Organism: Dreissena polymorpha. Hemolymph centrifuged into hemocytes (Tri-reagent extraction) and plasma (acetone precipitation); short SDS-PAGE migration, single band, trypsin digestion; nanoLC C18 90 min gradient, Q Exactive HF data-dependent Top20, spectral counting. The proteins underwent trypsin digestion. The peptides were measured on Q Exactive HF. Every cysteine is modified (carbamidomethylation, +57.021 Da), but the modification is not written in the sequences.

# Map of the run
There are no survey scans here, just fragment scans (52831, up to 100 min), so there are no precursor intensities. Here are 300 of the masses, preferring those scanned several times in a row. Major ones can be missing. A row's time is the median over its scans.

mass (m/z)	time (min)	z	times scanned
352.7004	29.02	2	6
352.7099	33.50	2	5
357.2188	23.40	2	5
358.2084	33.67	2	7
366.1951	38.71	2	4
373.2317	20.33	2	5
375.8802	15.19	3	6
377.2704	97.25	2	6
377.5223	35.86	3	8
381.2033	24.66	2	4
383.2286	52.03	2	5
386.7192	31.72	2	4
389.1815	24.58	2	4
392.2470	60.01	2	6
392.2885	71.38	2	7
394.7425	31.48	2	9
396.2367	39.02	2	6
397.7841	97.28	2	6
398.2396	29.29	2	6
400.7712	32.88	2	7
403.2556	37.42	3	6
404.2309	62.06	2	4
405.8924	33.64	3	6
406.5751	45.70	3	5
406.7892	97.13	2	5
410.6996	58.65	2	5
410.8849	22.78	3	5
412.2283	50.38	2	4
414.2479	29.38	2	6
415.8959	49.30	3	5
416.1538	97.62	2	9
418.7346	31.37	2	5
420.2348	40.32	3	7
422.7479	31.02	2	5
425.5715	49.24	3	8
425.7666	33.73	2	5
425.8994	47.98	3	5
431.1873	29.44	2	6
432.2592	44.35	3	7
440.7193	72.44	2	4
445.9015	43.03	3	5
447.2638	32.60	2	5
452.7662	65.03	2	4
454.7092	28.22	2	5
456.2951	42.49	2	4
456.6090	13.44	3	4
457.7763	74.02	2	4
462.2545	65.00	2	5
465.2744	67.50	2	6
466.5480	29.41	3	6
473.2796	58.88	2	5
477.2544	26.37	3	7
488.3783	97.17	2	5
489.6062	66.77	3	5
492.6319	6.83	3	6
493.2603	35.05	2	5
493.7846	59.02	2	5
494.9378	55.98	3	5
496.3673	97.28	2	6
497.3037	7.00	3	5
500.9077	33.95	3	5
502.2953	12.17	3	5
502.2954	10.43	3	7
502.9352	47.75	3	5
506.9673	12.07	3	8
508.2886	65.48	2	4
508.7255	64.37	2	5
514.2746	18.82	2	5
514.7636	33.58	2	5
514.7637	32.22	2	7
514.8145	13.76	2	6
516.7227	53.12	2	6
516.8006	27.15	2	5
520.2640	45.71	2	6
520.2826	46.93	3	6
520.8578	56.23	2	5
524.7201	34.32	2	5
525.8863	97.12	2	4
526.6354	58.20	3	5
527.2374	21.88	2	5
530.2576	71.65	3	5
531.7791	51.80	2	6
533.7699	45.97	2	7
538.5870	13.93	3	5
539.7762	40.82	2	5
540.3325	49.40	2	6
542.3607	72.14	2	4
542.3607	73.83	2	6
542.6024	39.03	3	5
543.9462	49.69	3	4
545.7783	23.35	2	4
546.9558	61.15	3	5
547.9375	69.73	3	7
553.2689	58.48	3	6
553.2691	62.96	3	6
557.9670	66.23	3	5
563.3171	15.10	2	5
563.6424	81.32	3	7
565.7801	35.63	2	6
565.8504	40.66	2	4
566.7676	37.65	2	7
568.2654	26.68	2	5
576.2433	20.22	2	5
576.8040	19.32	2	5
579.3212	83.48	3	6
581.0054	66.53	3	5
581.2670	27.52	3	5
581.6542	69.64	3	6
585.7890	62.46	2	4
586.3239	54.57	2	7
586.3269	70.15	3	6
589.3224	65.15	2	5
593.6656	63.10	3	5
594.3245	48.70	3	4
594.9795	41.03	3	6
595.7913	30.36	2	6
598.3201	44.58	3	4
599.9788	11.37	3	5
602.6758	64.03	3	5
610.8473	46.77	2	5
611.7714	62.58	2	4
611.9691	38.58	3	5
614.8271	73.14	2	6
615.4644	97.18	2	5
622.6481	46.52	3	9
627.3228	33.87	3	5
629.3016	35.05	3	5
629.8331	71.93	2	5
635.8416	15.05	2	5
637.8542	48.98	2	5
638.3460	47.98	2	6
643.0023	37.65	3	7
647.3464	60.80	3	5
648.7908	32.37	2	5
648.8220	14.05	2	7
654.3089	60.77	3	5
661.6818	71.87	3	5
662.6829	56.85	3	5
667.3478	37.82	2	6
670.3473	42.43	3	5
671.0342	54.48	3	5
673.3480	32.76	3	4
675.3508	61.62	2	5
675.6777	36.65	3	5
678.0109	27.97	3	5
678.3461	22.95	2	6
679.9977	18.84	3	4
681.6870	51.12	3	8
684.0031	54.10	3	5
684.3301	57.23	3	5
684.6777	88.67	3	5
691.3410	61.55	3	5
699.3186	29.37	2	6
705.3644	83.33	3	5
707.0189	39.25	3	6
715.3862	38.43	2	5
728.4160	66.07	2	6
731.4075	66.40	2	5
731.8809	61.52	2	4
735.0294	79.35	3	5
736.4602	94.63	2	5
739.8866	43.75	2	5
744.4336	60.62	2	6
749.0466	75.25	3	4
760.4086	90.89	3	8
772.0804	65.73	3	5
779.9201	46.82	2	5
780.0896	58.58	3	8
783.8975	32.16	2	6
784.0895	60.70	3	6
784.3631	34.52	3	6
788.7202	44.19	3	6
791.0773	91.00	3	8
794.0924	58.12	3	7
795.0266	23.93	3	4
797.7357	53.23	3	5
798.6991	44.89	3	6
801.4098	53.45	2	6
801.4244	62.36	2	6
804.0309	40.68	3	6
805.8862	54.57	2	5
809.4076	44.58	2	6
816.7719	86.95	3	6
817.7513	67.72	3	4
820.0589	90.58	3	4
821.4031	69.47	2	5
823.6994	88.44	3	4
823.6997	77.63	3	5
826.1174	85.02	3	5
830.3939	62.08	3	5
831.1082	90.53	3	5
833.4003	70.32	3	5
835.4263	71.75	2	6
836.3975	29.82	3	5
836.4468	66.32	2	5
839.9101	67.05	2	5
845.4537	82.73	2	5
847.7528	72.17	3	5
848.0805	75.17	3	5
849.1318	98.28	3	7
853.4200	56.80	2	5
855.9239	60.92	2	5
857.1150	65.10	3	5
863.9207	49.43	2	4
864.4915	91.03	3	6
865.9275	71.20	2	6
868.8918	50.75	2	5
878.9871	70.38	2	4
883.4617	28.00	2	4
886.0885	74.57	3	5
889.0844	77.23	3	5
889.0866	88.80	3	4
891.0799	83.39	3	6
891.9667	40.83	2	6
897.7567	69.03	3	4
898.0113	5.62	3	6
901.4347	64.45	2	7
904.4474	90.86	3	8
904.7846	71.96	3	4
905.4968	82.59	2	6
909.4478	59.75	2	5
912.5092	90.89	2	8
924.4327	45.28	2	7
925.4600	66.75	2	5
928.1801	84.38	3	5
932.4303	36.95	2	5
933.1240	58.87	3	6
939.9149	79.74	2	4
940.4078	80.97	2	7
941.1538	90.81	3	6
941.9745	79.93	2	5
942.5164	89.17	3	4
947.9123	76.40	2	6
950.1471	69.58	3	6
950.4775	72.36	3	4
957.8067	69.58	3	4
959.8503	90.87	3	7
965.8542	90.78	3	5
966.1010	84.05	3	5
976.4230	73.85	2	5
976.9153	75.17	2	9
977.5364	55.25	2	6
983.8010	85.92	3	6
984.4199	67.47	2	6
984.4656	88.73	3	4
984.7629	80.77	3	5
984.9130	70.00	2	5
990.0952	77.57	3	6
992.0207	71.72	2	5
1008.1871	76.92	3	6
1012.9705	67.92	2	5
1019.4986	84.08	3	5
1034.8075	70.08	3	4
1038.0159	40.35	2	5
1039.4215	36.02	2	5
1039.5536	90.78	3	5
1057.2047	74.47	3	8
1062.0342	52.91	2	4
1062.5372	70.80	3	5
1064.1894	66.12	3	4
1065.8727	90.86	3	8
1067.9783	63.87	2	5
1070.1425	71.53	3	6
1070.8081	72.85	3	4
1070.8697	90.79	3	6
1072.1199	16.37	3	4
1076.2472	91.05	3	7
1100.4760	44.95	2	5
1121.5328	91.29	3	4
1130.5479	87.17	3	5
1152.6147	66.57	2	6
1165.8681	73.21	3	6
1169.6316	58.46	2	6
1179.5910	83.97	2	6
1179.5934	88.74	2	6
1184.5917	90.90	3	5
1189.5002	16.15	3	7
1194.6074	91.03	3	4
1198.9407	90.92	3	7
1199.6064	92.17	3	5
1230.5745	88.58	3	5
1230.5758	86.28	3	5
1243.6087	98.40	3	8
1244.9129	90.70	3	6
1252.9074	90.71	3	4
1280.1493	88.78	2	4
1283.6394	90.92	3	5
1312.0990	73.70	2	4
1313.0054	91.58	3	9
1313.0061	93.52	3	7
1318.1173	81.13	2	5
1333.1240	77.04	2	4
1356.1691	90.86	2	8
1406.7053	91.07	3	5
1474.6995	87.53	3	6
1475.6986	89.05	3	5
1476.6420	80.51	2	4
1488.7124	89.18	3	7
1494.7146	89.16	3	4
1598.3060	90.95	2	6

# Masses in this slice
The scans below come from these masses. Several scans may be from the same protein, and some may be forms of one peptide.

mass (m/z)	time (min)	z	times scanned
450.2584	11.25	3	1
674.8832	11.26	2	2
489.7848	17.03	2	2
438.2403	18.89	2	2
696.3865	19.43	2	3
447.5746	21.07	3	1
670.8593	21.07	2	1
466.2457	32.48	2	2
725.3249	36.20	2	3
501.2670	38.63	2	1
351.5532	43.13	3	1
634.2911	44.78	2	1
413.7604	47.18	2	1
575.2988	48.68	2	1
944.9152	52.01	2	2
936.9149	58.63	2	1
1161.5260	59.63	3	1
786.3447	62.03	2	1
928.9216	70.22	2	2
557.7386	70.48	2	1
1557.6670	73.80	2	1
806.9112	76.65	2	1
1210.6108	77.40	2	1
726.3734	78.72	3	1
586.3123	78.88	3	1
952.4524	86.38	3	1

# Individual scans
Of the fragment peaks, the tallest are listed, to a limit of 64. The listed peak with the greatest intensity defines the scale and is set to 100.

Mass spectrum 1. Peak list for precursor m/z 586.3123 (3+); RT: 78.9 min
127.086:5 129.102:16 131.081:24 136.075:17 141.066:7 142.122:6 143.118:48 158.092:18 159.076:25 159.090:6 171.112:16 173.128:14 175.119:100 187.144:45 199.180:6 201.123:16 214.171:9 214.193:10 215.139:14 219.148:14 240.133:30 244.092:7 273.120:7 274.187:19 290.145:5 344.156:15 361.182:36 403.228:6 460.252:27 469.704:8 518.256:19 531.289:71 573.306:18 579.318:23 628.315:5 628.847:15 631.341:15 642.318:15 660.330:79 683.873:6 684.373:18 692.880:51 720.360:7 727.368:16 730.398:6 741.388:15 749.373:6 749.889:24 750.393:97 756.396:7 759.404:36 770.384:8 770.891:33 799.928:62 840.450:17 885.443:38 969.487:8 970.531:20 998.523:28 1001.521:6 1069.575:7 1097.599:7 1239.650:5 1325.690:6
What each peak is: y1 +R (175.119); y2 +D (290.145); y3 +A (361.182); y4 +V (460.252); y5 +A (531.289); y6 +E (660.330); y7 +V (759.404); y9 +EL (1001.521); y10++ +R (579.318); y11++ +V (628.847); y12++ +Q (692.880); y13++ +D (750.393); y14++ +V (799.928); b2 +GT (159.076); b7 (756.396); b8 +E (885.443); b9 +L (998.523); b10 +V (1097.599); y1-NH3 (158.092); y2-NH3 (273.120); y3-NH3 (344.156); y6-H2O (642.318); y7-H2O (741.388); y12-H2O++ (683.873); y12-NH3++ (684.373); b2-H2O (141.066); b3-H2O (240.133); a2 (131.081); a9 (970.531); int(AV-CO) (143.118); int(AV) (171.112); int(TV-CO) (173.128); int(TV) (201.123); int(DQ) (244.092)
Peptide candidates:
1) GTVDQVRELVEAVADR (almost certain)
Source protein: Enoyl reductase (ER) domain-containing protein (DPMN_012866, A0A9D4S1U4)

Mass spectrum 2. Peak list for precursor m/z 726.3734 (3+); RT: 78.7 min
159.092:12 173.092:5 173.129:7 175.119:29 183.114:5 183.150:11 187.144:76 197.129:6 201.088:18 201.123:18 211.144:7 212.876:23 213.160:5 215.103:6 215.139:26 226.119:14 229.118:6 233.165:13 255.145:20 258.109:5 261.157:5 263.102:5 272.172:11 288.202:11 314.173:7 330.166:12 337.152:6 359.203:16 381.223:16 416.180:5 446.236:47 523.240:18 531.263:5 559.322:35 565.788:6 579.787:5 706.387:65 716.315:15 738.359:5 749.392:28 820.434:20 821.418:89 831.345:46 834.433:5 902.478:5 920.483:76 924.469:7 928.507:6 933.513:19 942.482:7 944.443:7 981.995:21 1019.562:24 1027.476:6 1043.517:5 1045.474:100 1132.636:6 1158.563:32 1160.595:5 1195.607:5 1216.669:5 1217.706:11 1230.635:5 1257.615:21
What each peak is: y1 +R (175.119); y2 +P (272.172); y3 +S (359.203); y4 +S (446.236); y5 +I (559.322); y6 +F (706.387); y7 +D (821.418); y8 +V (920.483); y9 +V (1019.562); y10 +I (1132.636); y17++ (924.469); y18++ +D (981.995); b2 +TL (215.139); b3 +D (330.166); b10 (1045.474); b10++ (523.240); b11 +I (1158.563); b11++ (579.787); b12 +V (1257.615); y2-NH3 (255.145); y8-H2O (902.478); y11-NH3 (1230.635); b2-H2O (197.129); a2 (187.144); int(IS-CO) (173.129); int(IS-H2O) (183.114); int(IS) (201.123); int(IV) (213.160); int(VD) (215.103); int(LD) (229.118); int(DF) (263.102); int(VVD) (314.173)
Peptide candidates:
1) TLDACRGGVDIVVDFISSPR (almost certain)
Source protein: Enoyl reductase (ER) domain-containing protein (DPMN_012866, A0A9D4S1U4)

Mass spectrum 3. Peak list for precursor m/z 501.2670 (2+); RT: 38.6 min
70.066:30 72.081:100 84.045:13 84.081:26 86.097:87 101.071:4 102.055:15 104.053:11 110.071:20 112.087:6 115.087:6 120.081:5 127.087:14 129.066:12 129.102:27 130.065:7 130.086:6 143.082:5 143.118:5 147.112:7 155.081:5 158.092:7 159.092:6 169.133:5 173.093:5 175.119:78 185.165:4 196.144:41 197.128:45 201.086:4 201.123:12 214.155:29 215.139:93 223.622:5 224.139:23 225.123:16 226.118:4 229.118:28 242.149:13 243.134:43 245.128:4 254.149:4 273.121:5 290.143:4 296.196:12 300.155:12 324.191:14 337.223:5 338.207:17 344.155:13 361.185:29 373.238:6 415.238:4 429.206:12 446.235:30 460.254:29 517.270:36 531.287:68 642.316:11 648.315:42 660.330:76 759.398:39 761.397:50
Relative to scan 1, the neutral mass is about 755.40 Da lighter. The peaks in common include scan 1's y1, y2, y3, y4, y5, y6 and y7. Moved by the same mass: scan 1's b9 to 243.134 (b2 here).
What each peak is: y1 +R (175.119); y2 +D (290.143); y3 +A (361.185); y4 +V (460.254); y5 +A (531.287); y6 +E (660.330); y7 +V (759.398); b2 +EL (243.134); y1-NH3 (158.092); y2-NH3 (273.121); y3-NH3 (344.155); y6-H2O (642.316); b2-H2O (225.123); b3-H2O (324.191); a1 (102.055); a2 (215.139); int(EA-CO) (173.093); int(EA) (201.086); int(VE-CO) (201.123); int(VE) (229.118); int(VEA) (300.155); Imm-V (72.081); Imm-E-H2O (84.045); Imm-L/I (86.097); Imm-R-NH3 (112.087)
Peptide candidates:
1) ELVEAVADR (almost certain)
Source protein: Enoyl reductase (ER) domain-containing protein (DPMN_012866, A0A9D4S1U4)
Likely co-fragmented peptide: QILMAPSSR, charge 2, m/z 501.77; its peaks: b2 (242.149); y4 (446.235); y5 (517.270); y6 (648.315); y7 (761.397)

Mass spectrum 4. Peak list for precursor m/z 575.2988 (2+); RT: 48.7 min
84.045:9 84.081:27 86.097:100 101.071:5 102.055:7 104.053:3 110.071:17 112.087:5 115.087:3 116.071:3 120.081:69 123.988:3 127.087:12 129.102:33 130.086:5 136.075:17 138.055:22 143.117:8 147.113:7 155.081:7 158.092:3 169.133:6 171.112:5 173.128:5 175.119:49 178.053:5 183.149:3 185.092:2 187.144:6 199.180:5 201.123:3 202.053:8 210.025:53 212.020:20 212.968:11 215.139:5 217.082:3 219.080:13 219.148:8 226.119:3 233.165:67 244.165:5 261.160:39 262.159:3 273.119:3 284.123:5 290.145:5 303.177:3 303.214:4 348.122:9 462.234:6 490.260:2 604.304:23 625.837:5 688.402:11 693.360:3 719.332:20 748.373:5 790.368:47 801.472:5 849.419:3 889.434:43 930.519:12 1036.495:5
What each peak is: y1 +R (175.119); y2 +D (290.145); y4 +SI (490.260); y5 +N (604.304); y6 +D (719.332); y7 +A (790.368); y8 +V (889.434); y9 +F (1036.495); b2 +LF (261.160); y1-NH3 (158.092); y2-NH3 (273.119); a2 (233.165); int(VA-CO) (143.117); int(VA) (171.112); int(SI-CO) (173.128); int(SI) (201.123); Imm-L/I (86.097); Imm-R-NH3 (112.087); Imm-F (120.081)
Peptide candidates:
1) LFVADNSIDR (almost certain)
Source protein: Enoyl reductase (ER) domain-containing protein (DPMN_012866, A0A9D4S1U4)

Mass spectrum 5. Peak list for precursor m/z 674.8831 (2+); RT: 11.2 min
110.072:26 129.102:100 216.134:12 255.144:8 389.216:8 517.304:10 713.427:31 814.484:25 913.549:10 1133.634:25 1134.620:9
What each peak is: y3 +NQK (389.216); y4 +K (517.304); y6 +PV (713.427); y7 +T (814.484); y8 +V (913.549); y10 +GY (1133.634); b2 +SK (216.134); y1-H2O (129.102); b3-H2O (255.144)
Peptide candidates:
1) SKGYVTPVKNQK (almost certain)
Source protein: Cathepsin L (DPMN_031293, A0A9D4RHW8)

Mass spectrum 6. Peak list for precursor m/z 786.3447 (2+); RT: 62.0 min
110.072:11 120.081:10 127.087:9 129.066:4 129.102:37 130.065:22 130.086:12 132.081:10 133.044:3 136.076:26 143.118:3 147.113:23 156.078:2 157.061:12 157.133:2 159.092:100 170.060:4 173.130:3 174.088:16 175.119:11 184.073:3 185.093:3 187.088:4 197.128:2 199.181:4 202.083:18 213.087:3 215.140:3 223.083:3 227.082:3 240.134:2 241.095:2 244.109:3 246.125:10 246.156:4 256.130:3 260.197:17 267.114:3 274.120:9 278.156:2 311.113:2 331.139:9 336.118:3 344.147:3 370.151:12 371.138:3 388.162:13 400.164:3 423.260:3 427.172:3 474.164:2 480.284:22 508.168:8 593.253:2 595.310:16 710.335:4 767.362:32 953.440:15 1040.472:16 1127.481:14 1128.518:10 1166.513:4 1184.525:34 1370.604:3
What each peak is: y1 +K (147.113); y2 +I (260.197); y3 +Y (423.260); y4 +G (480.284); y5 +D (595.310); y6 +D (710.335); y7 +G (767.362); y8 +W (953.440); y9 +S (1040.472); y11 +GS (1184.525); y12 +W (1370.604); b2 +NS (202.083); b3 +W (388.162); y1-H2O (129.102); y1-NH3 (130.086); y11-H2O (1166.513); b2-H2O (184.073); b3-H2O (370.151); b3-NH3 (371.138); b4-H2O (427.172); a2 (174.088); int(WG) (244.109); int(SW-CO) (246.125); int(SW) (274.120); int(SWG) (331.139); int(DGY) (336.118); int(WGDD) (474.164); Imm-Y (136.076); Imm-W (159.092)
Peptide candidates:
1) NSWGSSWGDDGYIK (almost certain)
Source protein: Cathepsin L (DPMN_031293, A0A9D4RHW8)

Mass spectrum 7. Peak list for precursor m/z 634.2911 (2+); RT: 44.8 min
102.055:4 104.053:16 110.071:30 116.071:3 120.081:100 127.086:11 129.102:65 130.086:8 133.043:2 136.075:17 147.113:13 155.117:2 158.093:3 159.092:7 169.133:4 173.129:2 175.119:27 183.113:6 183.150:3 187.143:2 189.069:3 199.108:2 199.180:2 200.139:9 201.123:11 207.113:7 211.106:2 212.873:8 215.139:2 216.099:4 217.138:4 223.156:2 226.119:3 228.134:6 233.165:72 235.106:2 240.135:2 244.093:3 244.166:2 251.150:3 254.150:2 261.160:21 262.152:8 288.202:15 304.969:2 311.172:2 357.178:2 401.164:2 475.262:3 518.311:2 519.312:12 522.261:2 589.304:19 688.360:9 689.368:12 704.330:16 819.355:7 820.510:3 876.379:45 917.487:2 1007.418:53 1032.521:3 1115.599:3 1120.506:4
What each peak is: y1 +R (175.119); y4 +SNV (475.262); y5 +N (589.304); y6 +D (704.330); y7 +D (819.355); y8 +G (876.379); y9 +M (1007.418); y10 +L (1120.506); b2 +FL (261.160); y1-NH3 (158.093); a2 (233.165); int(MG) (189.069); Imm-M (104.053); Imm-F (120.081)
Peptide candidates:
1) FLMGDDNSNVR (almost certain)
Source protein: Enoyl reductase (ER) domain-containing protein (DPMN_012866, A0A9D4S1U4)

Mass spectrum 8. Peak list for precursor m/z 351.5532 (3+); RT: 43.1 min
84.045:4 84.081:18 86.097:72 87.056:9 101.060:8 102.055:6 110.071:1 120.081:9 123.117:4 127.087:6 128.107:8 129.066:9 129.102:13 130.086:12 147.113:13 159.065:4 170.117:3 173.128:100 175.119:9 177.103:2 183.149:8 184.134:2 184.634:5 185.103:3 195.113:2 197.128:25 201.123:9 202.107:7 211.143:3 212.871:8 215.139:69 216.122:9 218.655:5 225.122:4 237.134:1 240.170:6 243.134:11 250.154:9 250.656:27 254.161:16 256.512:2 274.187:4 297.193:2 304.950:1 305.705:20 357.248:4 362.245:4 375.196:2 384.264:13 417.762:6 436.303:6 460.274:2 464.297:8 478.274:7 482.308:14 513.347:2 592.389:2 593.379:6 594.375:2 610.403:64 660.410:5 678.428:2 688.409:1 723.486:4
What each peak is: y1 +K (147.113); y3 +PI (357.248); y4 +R (513.347); y5 +P (610.403); y5++ (305.705); y6 +I (723.486); y6++ (362.245); b2 +SL (201.123); y1-H2O (129.102); y1-NH3 (130.086); y5-NH3 (593.379); y5-NH3++ (297.193); y7-H2O++ (417.762); a2 (173.128); int(IP-CO) (183.149); int(IP) (211.143); int(LE-CO) (215.139); int(LE-H2O) (225.122); int(LE) (243.134); int(PR) (254.161); int(IPRP) (464.297); Imm-E-H2O (84.045); Imm-K-NH3 (84.081); Imm-L/I (86.097); Imm-E (102.055)
Peptide candidates:
1) SLEIPRPIK (almost certain)
Source protein: Splicing factor U2AF subunit (DPMN_024274, A0A9D4RC58)

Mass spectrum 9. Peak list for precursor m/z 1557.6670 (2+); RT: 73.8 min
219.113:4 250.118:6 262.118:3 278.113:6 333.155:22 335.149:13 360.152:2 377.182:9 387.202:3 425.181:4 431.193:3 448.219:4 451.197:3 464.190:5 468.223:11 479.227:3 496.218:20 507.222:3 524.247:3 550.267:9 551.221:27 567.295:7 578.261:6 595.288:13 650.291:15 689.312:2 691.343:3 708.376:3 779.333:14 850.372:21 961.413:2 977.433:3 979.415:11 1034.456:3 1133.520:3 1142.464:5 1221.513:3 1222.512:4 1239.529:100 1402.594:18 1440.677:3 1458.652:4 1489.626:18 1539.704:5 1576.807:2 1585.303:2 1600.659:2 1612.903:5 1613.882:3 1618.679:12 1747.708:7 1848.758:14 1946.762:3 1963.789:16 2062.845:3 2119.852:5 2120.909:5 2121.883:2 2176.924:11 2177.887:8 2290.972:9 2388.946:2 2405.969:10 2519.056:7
What each peak is: y2 +CR (335.149); y3 +E (464.190); y4 +S (551.221); y5 +V (650.291); y6 +E (779.333); y7 +A (850.372); y8 +E (979.415); y10 +PY (1239.529); y11 +Y (1402.594); y12 +S (1489.626); y13 +E (1618.679); y14 +E (1747.708); y15 +T (1848.758); y16 +D (1963.789); y17 +V (2062.845); y21 (2405.969); y22 +I (2519.056); b2 +AF (219.113); b3 +N (333.155); b4 +Y (496.218); b5 +V (595.288); b6 +I (708.376); y8-H2O (961.413); y10-H2O (1221.513); y10-NH3 (1222.512); y13-H2O (1600.659); y16-NH3 (1946.762); y21-NH3 (2388.946); b5-NH3 (578.261); b6-NH3 (691.343); b9-NH3 (977.433); b10-NH3 (1034.456); b11-NH3 (1133.520); a4 (468.223); a5 (567.295); int(NY-CO) (250.118); int(FN) (262.118); int(NY) (278.113); int(NYV) (377.182); int(FNY) (425.181); int(FNYV) (524.247); int(PYEAEV) (689.312)
Peptide candidates:
1) AFNYVIDNGGVDTEESYPYEAEVSECR at M+1 (almost certain)
Source protein: Cathepsin L (DPMN_031293, A0A9D4RHW8)

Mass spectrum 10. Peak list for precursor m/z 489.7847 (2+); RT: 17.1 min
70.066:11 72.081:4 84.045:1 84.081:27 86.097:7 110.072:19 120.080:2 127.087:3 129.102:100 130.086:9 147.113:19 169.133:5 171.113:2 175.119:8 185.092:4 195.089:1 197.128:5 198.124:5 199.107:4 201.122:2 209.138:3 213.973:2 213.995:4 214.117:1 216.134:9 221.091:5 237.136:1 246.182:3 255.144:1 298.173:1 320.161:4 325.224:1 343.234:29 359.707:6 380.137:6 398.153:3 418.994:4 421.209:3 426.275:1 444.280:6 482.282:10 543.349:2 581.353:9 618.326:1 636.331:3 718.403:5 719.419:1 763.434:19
Against scan 5, this peptide measures about 370.20 Da lighter. The peaks in common include scan 5's b2. Shifted by that mass: that scan's y4 to 147.113 (y1 here), y6 to 343.234 (y3 here), y7 to 444.280 (y4 here), y8 to 543.349 (y5 here), y10 to 763.434 (y7 here).
What each peak is: y1 +K (147.113); y2 +V (246.182); y3 +P (343.234); y4 +T (444.280); y5 +V (543.349); y7 +GY (763.434); b2 +SK (216.134); b6 (636.331); y1-H2O (129.102); y1-NH3 (130.086); y3-H2O (325.224); y4-H2O (426.275); b2-H2O (198.124); b2-NH3 (199.107); b3-H2O (255.144); b6-H2O (618.326); int(GYV) (320.161); int(GYVT) (421.209); Imm-P (70.066); Imm-V (72.081); Imm-K-NH3 (84.081)
Peptide candidates:
1) SKGYVTPVK (almost certain)
Source protein: Cathepsin L (DPMN_031293, A0A9D4RHW8)

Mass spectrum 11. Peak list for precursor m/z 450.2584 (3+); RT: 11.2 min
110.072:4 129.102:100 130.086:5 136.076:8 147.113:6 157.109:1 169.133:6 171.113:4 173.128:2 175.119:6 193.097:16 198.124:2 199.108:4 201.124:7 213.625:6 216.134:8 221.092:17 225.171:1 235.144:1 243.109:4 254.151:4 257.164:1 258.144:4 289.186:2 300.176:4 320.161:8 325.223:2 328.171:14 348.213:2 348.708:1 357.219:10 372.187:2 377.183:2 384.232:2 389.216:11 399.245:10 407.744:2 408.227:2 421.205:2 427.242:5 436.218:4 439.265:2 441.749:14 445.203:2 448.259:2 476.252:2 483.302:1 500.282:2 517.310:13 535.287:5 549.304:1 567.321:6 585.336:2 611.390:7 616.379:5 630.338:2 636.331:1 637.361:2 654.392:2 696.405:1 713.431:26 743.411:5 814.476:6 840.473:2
Same neutral mass as scan 5, in a different charge state and at about the same time. Recurring here: scan 5's b2, y3, y4, y6 and y7.
What each peak is: y1 +K (147.113); y3 +NQ (389.216); y4 +K (517.310); y5 +V (616.379); y6 +P (713.431); y6++ (357.219); y7 +T (814.476); y7++ (407.744); y10++ +GYV (567.321); b2 +SK (216.134); b4 +GY (436.218); b5 +V (535.287); b6 +T (636.331); y1-H2O (129.102); y1-NH3 (130.086); y2-NH3 (258.144); y3-NH3 (372.187); y4-NH3 (500.282); y5-NH3++ (300.176); y6-NH3 (696.405); y6-NH3++ (348.708); b2-H2O (198.124); b2-NH3 (199.108); a4 (408.227); int(GYV) (320.161); int(PVK) (325.223); int(PVKN) (439.265); int(KGYV) (448.259); Imm-Y (136.076)
Peptide candidates:
1) SKGYVTPVKNQK (almost certain)
Source protein: Cathepsin L (DPMN_031293, A0A9D4RHW8)

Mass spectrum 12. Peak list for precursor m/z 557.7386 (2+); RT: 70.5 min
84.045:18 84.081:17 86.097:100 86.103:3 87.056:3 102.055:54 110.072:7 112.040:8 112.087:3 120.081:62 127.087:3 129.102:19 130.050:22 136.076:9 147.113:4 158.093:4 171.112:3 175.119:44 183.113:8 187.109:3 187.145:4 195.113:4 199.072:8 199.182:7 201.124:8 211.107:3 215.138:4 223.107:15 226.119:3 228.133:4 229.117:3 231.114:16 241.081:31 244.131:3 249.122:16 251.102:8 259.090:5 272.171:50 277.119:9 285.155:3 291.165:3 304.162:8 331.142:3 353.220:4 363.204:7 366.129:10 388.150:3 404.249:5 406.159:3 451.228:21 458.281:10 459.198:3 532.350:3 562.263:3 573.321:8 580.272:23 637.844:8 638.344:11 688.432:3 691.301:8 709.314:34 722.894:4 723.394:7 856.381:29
What each peak is: y1 +R (175.119); y2 +E (304.162); y3 +F (451.228); y4 +E (580.272); y5 +E (709.314); y6 +F (856.381); b1 +[Acetyl]-S (130.050); b2 +E (259.090); b3 +F (406.159); y1-NH3 (158.093); y4-H2O (562.263); y5-H2O (691.301); b2-H2O (241.081); b3-H2O (388.150); a1 (102.055); int(EF-CO) (249.122); int(EF) (277.119); Imm-E-H2O (84.045); Imm-R-NH3 (112.087); Imm-F (120.081)
Peptide candidates:
1) [Acetyl]-SEFEEFER (almost certain)
Source protein: Splicing factor U2AF subunit (DPMN_024274, A0A9D4RC58)

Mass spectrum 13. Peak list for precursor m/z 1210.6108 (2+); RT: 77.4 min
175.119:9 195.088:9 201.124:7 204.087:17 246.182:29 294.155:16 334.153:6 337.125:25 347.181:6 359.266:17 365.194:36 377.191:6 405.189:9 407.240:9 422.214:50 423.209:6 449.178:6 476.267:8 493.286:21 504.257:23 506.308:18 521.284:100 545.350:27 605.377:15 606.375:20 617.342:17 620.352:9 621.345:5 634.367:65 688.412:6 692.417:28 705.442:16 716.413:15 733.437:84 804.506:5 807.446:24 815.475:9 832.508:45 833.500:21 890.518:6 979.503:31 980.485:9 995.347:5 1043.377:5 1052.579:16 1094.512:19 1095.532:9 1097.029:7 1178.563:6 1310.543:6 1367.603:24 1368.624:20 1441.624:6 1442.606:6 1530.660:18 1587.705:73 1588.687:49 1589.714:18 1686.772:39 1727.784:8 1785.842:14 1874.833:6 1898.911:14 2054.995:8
What each peak is: y2 +VK (246.182); y3 +I (359.266); y4 +W (545.350); y5 +F (692.417); y6 +D (807.446); y8 +GD (979.503); y9 +D (1094.512); y12 +GTD (1367.603); y13 +Y (1530.660); y14 +G (1587.705); y15 +V (1686.772); y16 +V (1785.842); y17 +L (1898.911); y19 +GV (2054.995); b3 +LNH (365.194); b4 +G (422.214); b5 +V (521.284); b6 +L (634.367); b7 +V (733.437); b8 +V (832.508); b10 +GY (1052.579); b17 (1727.784); b18 +F (1874.833); b3-H2O (347.181); b4-NH3 (405.189); b5-NH3 (504.257); b6-NH3 (617.342); b7-NH3 (716.413); b8-NH3 (815.475); a5 (493.286); a6 (606.375); a7 (705.442); a8 (804.506); int(HG) (195.088); int(HGV) (294.155); int(FW) (334.153); int(HGVL) (407.240)
Peptide candidates:
1) LNHGVLVVGYGTDDGDDFWIVK at M+1 (highly likely)
Source protein: Cathepsin L (DPMN_031293, A0A9D4RHW8)

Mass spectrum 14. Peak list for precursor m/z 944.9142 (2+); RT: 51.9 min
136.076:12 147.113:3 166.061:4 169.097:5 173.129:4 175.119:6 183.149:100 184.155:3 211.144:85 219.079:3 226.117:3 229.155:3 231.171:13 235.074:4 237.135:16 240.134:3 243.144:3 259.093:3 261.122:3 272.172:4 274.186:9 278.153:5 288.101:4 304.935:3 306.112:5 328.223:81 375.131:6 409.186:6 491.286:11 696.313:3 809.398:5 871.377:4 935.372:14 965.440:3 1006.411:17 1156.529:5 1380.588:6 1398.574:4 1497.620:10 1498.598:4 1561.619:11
What each peak is: y2 +IV (231.171); y3 +P (328.223); y4 +Y (491.286); b2 +NK (243.144); b8 (935.372); b9 +A (1006.411); b14 (1561.619); b2-NH3 (226.117); b8-CH4SO (871.377); b14-CH4SO (1497.620); int(ASM[Oxidation]-H2O) (288.101); int(ASM[Oxidation]) (306.112); Imm-Y (136.076)
Peptide candidates:
1) NKDNM[Oxidation]CGVASM[Oxidation]ASYPIV (about even)
2) NKDNM[Oxidation]CGVASM[Oxidation]ASYPLV (about even)
Source protein: Cathepsin L (DPMN_031293, A0A9D4RHW8)

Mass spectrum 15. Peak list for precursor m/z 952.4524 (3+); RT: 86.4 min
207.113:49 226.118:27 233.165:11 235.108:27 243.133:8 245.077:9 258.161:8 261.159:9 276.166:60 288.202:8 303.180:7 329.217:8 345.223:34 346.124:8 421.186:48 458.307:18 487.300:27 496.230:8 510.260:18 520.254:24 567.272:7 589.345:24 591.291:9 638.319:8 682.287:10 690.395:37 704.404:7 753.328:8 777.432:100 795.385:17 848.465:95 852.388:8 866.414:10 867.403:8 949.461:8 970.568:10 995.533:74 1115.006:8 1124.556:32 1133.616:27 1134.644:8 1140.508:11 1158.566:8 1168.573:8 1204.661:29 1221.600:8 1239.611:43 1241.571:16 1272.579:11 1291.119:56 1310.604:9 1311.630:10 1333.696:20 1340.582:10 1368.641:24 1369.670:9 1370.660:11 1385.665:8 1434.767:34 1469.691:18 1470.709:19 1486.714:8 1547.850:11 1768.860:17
What each peak is: y2 +LR (288.202); y3 +G (345.223); y4 +L (458.307); y5 +M (589.345); y6 +T (690.395); y7 +S (777.432); y8 +A (848.465); y9 +F (995.533); y11 +DE (1239.611); y12 +E (1368.641); y13 +T (1469.691); y16 +ADL (1768.860); b2 +SF (235.108); b3 +W (421.186); b4 +V (520.254); b5 +A (591.291); b11 (1272.579); b12 +L (1385.665); b13 +T (1486.714); y11-H2O (1221.600); y17-H2O++ (949.461); a2 (207.113); int(ED) (245.077); int(TED) (346.124); int(PNHF) (496.230)
Peptide candidates:
1) SFWVAPNHFADLTEDEFASTMLGLR at M+1 (almost certain)
Source protein: Cathepsin L (DPMN_031293, A0A9D4RHW8)

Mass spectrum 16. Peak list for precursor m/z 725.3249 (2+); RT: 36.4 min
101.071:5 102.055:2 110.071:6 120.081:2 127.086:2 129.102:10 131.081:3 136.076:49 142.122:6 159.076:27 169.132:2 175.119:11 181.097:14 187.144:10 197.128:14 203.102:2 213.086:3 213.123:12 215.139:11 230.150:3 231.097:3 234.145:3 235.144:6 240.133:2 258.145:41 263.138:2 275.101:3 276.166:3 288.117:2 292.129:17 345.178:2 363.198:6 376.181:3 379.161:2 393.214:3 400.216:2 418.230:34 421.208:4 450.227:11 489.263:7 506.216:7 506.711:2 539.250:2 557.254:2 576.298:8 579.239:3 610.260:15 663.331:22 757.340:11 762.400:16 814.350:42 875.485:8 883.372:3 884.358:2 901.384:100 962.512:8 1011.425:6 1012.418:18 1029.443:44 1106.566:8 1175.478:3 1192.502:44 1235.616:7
What each peak is: y1 +R (175.119); y2 +T (276.166); y3 +S (363.198); y4 +S (450.227); y5 +C (610.260); y7 +GF (814.350); y8 +S (901.384); y9 +Q (1029.443); y10 +Y (1192.502); b2 +TG (159.076); b3 +V (258.145); b4 +Y (421.208); y8-H2O (883.372); y8-NH3 (884.358); y9-H2O (1011.425); y9-NH3 (1012.418); y9-H2O++ (506.216); y9-NH3++ (506.711); y10-NH3 (1175.478); b3-H2O (240.133); a2 (131.081); a3 (230.150); a4 (393.214); int(VY-CO) (235.144); int(VY) (263.138); int(YQ) (292.129); int(YQS) (379.161); Imm-Q (101.071); Imm-F (120.081); Imm-Y (136.076)
Peptide candidates:
1) TGVYQSGFCSSTR (almost certain)
Source protein: Cathepsin L (DPMN_031293, A0A9D4RHW8)

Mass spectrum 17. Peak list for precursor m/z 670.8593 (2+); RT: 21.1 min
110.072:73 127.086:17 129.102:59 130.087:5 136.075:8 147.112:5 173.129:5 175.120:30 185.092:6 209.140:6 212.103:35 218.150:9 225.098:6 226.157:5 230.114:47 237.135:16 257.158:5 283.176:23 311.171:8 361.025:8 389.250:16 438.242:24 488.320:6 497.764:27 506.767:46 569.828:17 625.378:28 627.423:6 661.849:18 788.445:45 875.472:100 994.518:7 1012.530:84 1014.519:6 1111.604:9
What each peak is: y1 +R (175.120); y3 +IT (389.250); y4 +V (488.320); y5 +H (625.378); y6 +Y (788.445); y7 +S (875.472); y7++ (438.242); y8 +H (1012.530); y8++ (506.767); y9 +V (1111.604); b3 +GAT (230.114); y8-H2O (994.518); y8-H2O++ (497.764); b3-H2O (212.103); b4-H2O (311.171); precursor-H2O++ (661.849); int(VH-CO) (209.140); int(HS) (225.098); int(VH) (237.135); Imm-H (110.072); Imm-Y (136.075)
Peptide candidates:
1) GATVHSYHVITR (almost certain)
Source protein: Cathepsin L (DPMN_031293, A0A9D4RHW8)

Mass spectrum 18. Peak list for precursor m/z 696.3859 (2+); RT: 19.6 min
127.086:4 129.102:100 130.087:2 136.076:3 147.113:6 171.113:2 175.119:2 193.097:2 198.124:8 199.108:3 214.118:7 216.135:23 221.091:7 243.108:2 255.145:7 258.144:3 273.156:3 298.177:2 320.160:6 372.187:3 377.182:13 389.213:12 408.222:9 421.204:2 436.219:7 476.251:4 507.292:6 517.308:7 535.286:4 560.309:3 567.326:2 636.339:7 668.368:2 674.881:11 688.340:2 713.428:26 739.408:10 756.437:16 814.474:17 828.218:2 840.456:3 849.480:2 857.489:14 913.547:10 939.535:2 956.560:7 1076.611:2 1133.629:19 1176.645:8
Relative to scan 11, this peptide measures about 43.00 Da heavier. Shared peaks include scan 11's b2, b4, b5, b6, y1 and y3. Moved by the same mass: that scan's y4 to 560.309, y6 to 756.437, y7 to 857.489.
What each peak is: y1 +K (147.113); y3 +NQ (389.213); y4 +K[Carbamyl] (560.309); y6 +PV (756.437); y7 +T (857.489); y8 +V (956.560); y10 +GY (1176.645); b2 +SK (216.135); b3 +G (273.156); b4 +Y (436.219); b5 +V (535.286); b6 +T (636.339); y1-H2O (129.102); y1-NH3 (130.087); y2-NH3 (258.144); y3-NH3 (372.187); y6-NH3 (739.408); y7-NH3 (840.456); y8-NH3 (939.535); b2-H2O (198.124); b2-NH3 (199.108); b3-H2O (255.145); b8-NH3++ (408.222); a5 (507.292); int(VTP) (298.177); int(GYV) (320.160); Imm-Y (136.076)
Peptide candidates:
1) SKGYVTPVK[Carbamyl]NQK (more likely than not)
Source protein: Cathepsin L (DPMN_031293, A0A9D4RHW8), if the peptide is right

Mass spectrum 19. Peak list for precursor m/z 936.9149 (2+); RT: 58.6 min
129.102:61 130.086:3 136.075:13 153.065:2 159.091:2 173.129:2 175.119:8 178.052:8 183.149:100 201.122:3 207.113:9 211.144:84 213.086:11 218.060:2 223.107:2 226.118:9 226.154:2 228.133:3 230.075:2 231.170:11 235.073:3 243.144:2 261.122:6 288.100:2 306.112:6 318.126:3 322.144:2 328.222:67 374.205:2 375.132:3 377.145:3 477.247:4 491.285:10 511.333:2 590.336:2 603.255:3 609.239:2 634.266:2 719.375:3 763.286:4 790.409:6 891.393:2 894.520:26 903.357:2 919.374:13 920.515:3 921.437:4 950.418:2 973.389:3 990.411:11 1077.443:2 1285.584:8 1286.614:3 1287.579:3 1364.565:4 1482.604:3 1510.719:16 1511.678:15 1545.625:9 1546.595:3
What each peak is: y2 +IV (231.170); y3 +P (328.222); y4 +Y (491.285); b2 +NK (243.144); b5 +DNM (603.255); b6 +C (763.286); b8 +GV (919.374); b9 +A (990.411); b10 +S (1077.443); b2-NH3 (226.118); b9-NH3 (973.389); int(GVA) (228.133); int(ASM[Oxidation]-H2O) (288.100); int(ASM[Oxidation]) (306.112); int(YPI) (374.205); int(ASM[Oxidation]A) (377.145); Imm-Y (136.075)
Peptide candidates:
1) NKDNMCGVASM[Oxidation]ASYPIV (about even)
2) NKDNMCGVASM[Oxidation]ASYPLV (about even)
Source protein: Cathepsin L (DPMN_031293, A0A9D4RHW8)

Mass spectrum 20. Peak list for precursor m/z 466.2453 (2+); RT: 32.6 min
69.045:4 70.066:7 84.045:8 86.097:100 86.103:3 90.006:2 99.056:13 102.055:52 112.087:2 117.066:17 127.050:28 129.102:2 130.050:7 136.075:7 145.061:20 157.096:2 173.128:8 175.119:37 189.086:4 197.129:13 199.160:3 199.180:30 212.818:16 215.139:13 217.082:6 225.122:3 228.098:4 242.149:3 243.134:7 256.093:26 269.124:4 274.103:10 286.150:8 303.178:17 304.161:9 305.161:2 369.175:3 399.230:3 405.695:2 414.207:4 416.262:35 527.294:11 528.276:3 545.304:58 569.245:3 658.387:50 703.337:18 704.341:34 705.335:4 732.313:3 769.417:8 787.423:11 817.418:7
What each peak is: y1 +R (175.119); y2 +Q (303.178); y3 +L (416.262); y4 +E (545.304); y5 +L (658.387); y6 +E (787.423); b2 +GS (145.061); b3 +E (274.103); y2-NH3 (286.150); y4-H2O (527.294); y4-NH3 (528.276); y6-H2O (769.417); b2-H2O (127.050); b3-H2O (256.093); b4-H2O (369.175); a2 (117.066); int(SE-CO) (189.086); int(EL-CO) (215.139); int(SE) (217.082); int(EL-H2O) (225.122); int(LQ) (242.149); int(EL) (243.134); Imm-E-H2O (84.045); Imm-L/I (86.097); Imm-E (102.055); Imm-R-NH3 (112.087)
Peptide candidates:
1) GSELELQR (almost certain)
Source protein: Cathepsin L (DPMN_031293, A0A9D4RHW8)

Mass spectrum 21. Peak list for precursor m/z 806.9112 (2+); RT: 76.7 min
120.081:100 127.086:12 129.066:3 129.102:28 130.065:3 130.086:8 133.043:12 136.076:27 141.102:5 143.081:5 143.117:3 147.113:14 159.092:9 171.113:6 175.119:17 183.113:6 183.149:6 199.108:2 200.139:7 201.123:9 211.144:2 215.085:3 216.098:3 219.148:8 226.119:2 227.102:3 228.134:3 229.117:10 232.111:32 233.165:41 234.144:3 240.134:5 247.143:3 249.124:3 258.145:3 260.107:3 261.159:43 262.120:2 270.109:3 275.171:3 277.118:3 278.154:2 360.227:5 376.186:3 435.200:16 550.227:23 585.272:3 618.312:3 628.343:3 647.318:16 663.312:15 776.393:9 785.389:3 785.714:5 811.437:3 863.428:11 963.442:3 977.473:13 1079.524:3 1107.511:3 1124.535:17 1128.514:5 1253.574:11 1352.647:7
What each peak is: y1 +K (147.113); y2 +Q (275.171); y3 +C (435.200); y4 +D (550.227); y5 +I (663.312); y6 +L (776.393); y7 +S (863.428); y8 +N (977.473); y9 +F (1124.535); y10 +E (1253.574); y11 +V (1352.647); b2 +IF (261.159); b3 +V (360.227); y1-H2O (129.102); y1-NH3 (130.086); y2-NH3 (258.145); y9-NH3 (1107.511); a2 (233.165); int(SL-H2O) (183.113); int(SL) (201.123); int(FV-CO) (219.148); int(VE) (229.117); int(FV) (247.143); int(EF-CO) (249.124); int(FN) (262.120); int(EF) (277.118); int(FVE) (376.186); Imm-F (120.081); Imm-C(cam) (133.043)
Peptide candidates:
1) IFVEFNSLIDCQK (highly likely)
Source protein: Splicing factor U2AF subunit (DPMN_024274, A0A9D4RC58)

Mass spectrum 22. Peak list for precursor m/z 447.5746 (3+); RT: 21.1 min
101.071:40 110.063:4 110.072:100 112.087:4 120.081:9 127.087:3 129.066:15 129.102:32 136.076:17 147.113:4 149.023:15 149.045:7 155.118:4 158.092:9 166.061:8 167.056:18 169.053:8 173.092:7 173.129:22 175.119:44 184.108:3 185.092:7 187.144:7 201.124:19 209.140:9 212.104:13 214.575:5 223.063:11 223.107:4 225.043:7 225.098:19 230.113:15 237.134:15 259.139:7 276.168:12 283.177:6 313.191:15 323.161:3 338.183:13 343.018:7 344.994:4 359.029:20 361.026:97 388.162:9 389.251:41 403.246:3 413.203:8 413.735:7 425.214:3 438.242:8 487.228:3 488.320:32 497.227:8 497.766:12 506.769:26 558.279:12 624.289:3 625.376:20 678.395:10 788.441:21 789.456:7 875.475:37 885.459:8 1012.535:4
The same neutral mass as scan 17, in a different charge state and at about the same time. Shared peaks include scan 17's y3, y4, y5, y6, y7, y7++, y8 and y8++.
What each peak is: y1 +R (175.119); y2 +T (276.168); y3 +I (389.251); y4 +V (488.320); y5 +H (625.376); y5++ (313.191); y6 +Y (788.441); y7 +S (875.475); y7++ (438.242); y8 +H (1012.535); y8++ (506.769); b2 +GA (129.066); b3 +T (230.113); y1-NH3 (158.092); y2-NH3 (259.139); y8-H2O++ (497.766); b3-H2O (212.104); a2 (101.071); int(AT) (173.092); int(TV-CO) (173.129); int(TV) (201.124); int(VH-CO) (209.140); int(HS) (225.098); int(VH) (237.134); int(TVH) (338.183); int(HSY) (388.162); int(TVHS) (425.214); int(VHSY) (487.228); Imm-H (110.072); Imm-R-NH3 (112.087); Imm-Y (136.076)
Peptide candidates:
1) GATVHSYHVITR (almost certain)
Source protein: Cathepsin L (DPMN_031293, A0A9D4RHW8)

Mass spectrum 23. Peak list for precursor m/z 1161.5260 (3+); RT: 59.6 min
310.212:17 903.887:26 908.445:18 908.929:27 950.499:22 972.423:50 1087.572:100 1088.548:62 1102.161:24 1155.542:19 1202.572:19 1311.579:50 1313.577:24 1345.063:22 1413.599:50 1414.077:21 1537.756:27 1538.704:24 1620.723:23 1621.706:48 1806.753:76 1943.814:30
What each peak is: y7 (950.499); y8 +H (1087.572); y9 +D (1202.572); y12 +CEE (1620.723); y13 +W (1806.753); y13++ (903.887); y14 +H (1943.814); y14++ (972.423); b8 (908.445); b11 +CQD (1311.579); b13 +II (1537.756); b3-H2O (310.212)
Peptide candidates:
1) LITAQEHDCQDIIHWCEEDHEQYIIER at M+2 (highly likely)
2) LITAQEHDCQ[Deamidated]DIIHWCEEDHEQYIIER at M+1 (less likely)
Source protein: Enoyl reductase (ER) domain-containing protein (DPMN_012866, A0A9D4S1U4)

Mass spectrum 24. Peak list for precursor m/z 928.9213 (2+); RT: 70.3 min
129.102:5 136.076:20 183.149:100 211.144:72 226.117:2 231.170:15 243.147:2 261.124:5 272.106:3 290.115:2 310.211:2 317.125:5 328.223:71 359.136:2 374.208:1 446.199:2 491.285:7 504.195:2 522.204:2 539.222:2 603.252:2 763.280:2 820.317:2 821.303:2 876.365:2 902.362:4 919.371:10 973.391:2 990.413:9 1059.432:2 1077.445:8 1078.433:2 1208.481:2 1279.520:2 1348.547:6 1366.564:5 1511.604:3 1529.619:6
What each peak is: y2 +IV (231.170); y3 +P (328.223); y4 +Y (491.285); b2 +NK (243.147); b5 +DNM (603.252); b6 +C (763.280); b7 +G (820.317); b8 +V (919.371); b9 +A (990.413); b10 +S (1077.445); b10++ (539.222); b11 +M (1208.481); b12 +A (1279.520); b13 +S (1366.564); b14 +Y (1529.619); y3-H2O (310.211); b2-NH3 (226.117); b8-NH3 (902.362); b9-NH3 (973.391); b10-H2O (1059.432); b13-H2O (1348.547); b14-H2O (1511.604); int(PI-CO) (183.149); int(PI) (211.144); int(YP) (261.124); int(ASM-H2O) (272.106); int(ASM) (290.115); int(CGV) (317.125); int(YPI) (374.208); Imm-Y (136.076)
Peptide candidates:
1) NKDNMCGVASMASYPIV (about even)
2) NKDNMCGVASMASYPLV (about even)
Source protein: Cathepsin L (DPMN_031293, A0A9D4RHW8)

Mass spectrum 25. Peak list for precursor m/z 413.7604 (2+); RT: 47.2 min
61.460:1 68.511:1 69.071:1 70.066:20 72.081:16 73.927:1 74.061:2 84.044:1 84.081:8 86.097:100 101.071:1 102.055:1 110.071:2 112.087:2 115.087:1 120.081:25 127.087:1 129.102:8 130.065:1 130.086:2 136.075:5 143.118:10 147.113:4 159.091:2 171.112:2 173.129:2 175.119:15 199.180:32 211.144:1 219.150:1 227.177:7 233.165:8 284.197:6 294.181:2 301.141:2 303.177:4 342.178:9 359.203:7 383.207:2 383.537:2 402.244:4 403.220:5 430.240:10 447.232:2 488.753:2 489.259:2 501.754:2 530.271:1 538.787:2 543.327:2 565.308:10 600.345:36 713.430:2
What each peak is: y1 +R (175.119); y3 +PS (359.203); y4 +A (430.240); y5 +L (543.327); y6 +G (600.345); y7 +L (713.430); b2 +LL (227.177); b3 +G (284.197); y3-NH3 (342.178); a2 (199.180); int(LG-CO) (143.118); int(LG) (171.112); Imm-P (70.066); Imm-L/I (86.097); Imm-R-NH3 (112.087)
Peptide candidates:
1) LLGLAPSR (almost certain)
Source protein: Calcium load-activated calcium channel (DPMN_150840, A0A9D4FH83)

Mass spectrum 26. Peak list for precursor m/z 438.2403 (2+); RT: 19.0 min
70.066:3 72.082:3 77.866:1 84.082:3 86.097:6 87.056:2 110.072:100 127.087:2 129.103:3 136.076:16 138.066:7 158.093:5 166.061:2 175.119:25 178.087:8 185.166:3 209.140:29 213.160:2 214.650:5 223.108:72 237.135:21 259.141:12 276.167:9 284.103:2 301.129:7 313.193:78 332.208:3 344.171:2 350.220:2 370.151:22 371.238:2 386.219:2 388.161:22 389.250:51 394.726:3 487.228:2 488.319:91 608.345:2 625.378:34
Relative to scan 22, the neutral mass is about 465.24 Da lighter. The peaks in common include scan 22's y1, y2, y3, y4, y5 and y5++.
What each peak is: y1 +R (175.119); y2 +T (276.167); y3 +I (389.250); y4 +V (488.319); y5 +H (625.378); y5++ (313.193); y6++ +Y (394.726); b3 +SYH (388.161); b4 +V (487.228); y1-NH3 (158.093); y2-NH3 (259.141); y3-H2O (371.238); b3-H2O (370.151); a2 (223.108); int(VI-CO) (185.166); int(HV-CO) (209.140); int(VI) (213.160); int(HV) (237.135); int(YH) (301.129); int(HVI) (350.220); Imm-V (72.082); Imm-L/I (86.097); Imm-H (110.072); Imm-Y (136.076)
Peptide candidates:
1) SYHVITR (almost certain)
Source protein: Cathepsin L (DPMN_031293, A0A9D4RHW8)

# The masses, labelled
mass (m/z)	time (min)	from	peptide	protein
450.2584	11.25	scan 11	SKGYVTPVKNQK	Cathepsin L (A0A9D4RHW8)
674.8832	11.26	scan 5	SKGYVTPVKNQK	Cathepsin L (A0A9D4RHW8)
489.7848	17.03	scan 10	SKGYVTPVK	Cathepsin L (A0A9D4RHW8)
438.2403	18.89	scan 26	SYHVITR	Cathepsin L (A0A9D4RHW8)
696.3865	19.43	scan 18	SKGYVTPVK[Carbamyl]NQK (uncertain)	Cathepsin L (A0A9D4RHW8), if the peptide is right
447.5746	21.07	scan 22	GATVHSYHVITR	Cathepsin L (A0A9D4RHW8)
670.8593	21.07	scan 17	GATVHSYHVITR	Cathepsin L (A0A9D4RHW8)
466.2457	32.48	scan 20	GSELELQR	Cathepsin L (A0A9D4RHW8)
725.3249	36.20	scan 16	TGVYQSGFCSSTR	Cathepsin L (A0A9D4RHW8)
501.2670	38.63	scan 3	ELVEAVADR	Enoyl reductase (ER) domain-containing protein (A0A9D4S1U4)
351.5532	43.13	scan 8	SLEIPRPIK	Splicing factor U2AF subunit (A0A9D4RC58)
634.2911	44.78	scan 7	FLMGDDNSNVR	Enoyl reductase (ER) domain-containing protein (A0A9D4S1U4)
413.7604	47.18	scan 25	LLGLAPSR	Calcium load-activated calcium channel (A0A9D4FH83)
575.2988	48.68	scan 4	LFVADNSIDR	Enoyl reductase (ER) domain-containing protein (A0A9D4S1U4)
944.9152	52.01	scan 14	NKDNM[Oxidation]CGVASM[Oxidation]ASYPIV (I or L uncertain)	Cathepsin L (A0A9D4RHW8)
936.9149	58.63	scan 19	NKDNMCGVASM[Oxidation]ASYPIV (I or L uncertain)	Cathepsin L (A0A9D4RHW8)
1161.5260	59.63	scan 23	LITAQEHDCQDIIHWCEEDHEQYIIER at M+2	Enoyl reductase (ER) domain-containing protein (A0A9D4S1U4)
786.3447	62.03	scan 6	NSWGSSWGDDGYIK	Cathepsin L (A0A9D4RHW8)
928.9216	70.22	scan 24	NKDNMCGVASMASYPIV (I or L uncertain)	Cathepsin L (A0A9D4RHW8)
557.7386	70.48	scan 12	[Acetyl]-SEFEEFER	Splicing factor U2AF subunit (A0A9D4RC58)
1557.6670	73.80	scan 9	AFNYVIDNGGVDTEESYPYEAEVSECR at M+1	Cathepsin L (A0A9D4RHW8)
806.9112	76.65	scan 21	IFVEFNSLIDCQK	Splicing factor U2AF subunit (A0A9D4RC58)
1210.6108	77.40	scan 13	LNHGVLVVGYGTDDGDDFWIVK at M+1	Cathepsin L (A0A9D4RHW8)
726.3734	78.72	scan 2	TLDACRGGVDIVVDFISSPR	Enoyl reductase (ER) domain-containing protein (A0A9D4S1U4)
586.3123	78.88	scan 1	GTVDQVRELVEAVADR	Enoyl reductase (ER) domain-containing protein (A0A9D4S1U4)
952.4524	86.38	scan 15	SFWVAPNHFADLTEDEFASTMLGLR at M+1	Cathepsin L (A0A9D4RHW8)

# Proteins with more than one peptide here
- Scans 1, 2, 3, 4, 7 and 23: 6 peptides of Enoyl reductase (ER) domain-containing protein (DPMN_012866, A0A9D4S1U4). These scans cover residues 186-253 and 298-313 of its 363 residues.
- Scans 5, 6, 9, 10, 11, 13, 14, 15, 16, 17, 19, 20, 22, 24 and 26: 11 peptides of Cathepsin L (DPMN_031293, A0A9D4RHW8). These scans cover residues 95-119, 151-162, 217-243, 250-269, 293-341 and 345-361 of its 361 residues. Scan 18 may belong here too.
- Scans 8, 12 and 21: 3 peptides of Splicing factor U2AF subunit (DPMN_024274, A0A9D4RC58). These scans cover residues 2-9, 390-398 and 408-420 of its 450 residues.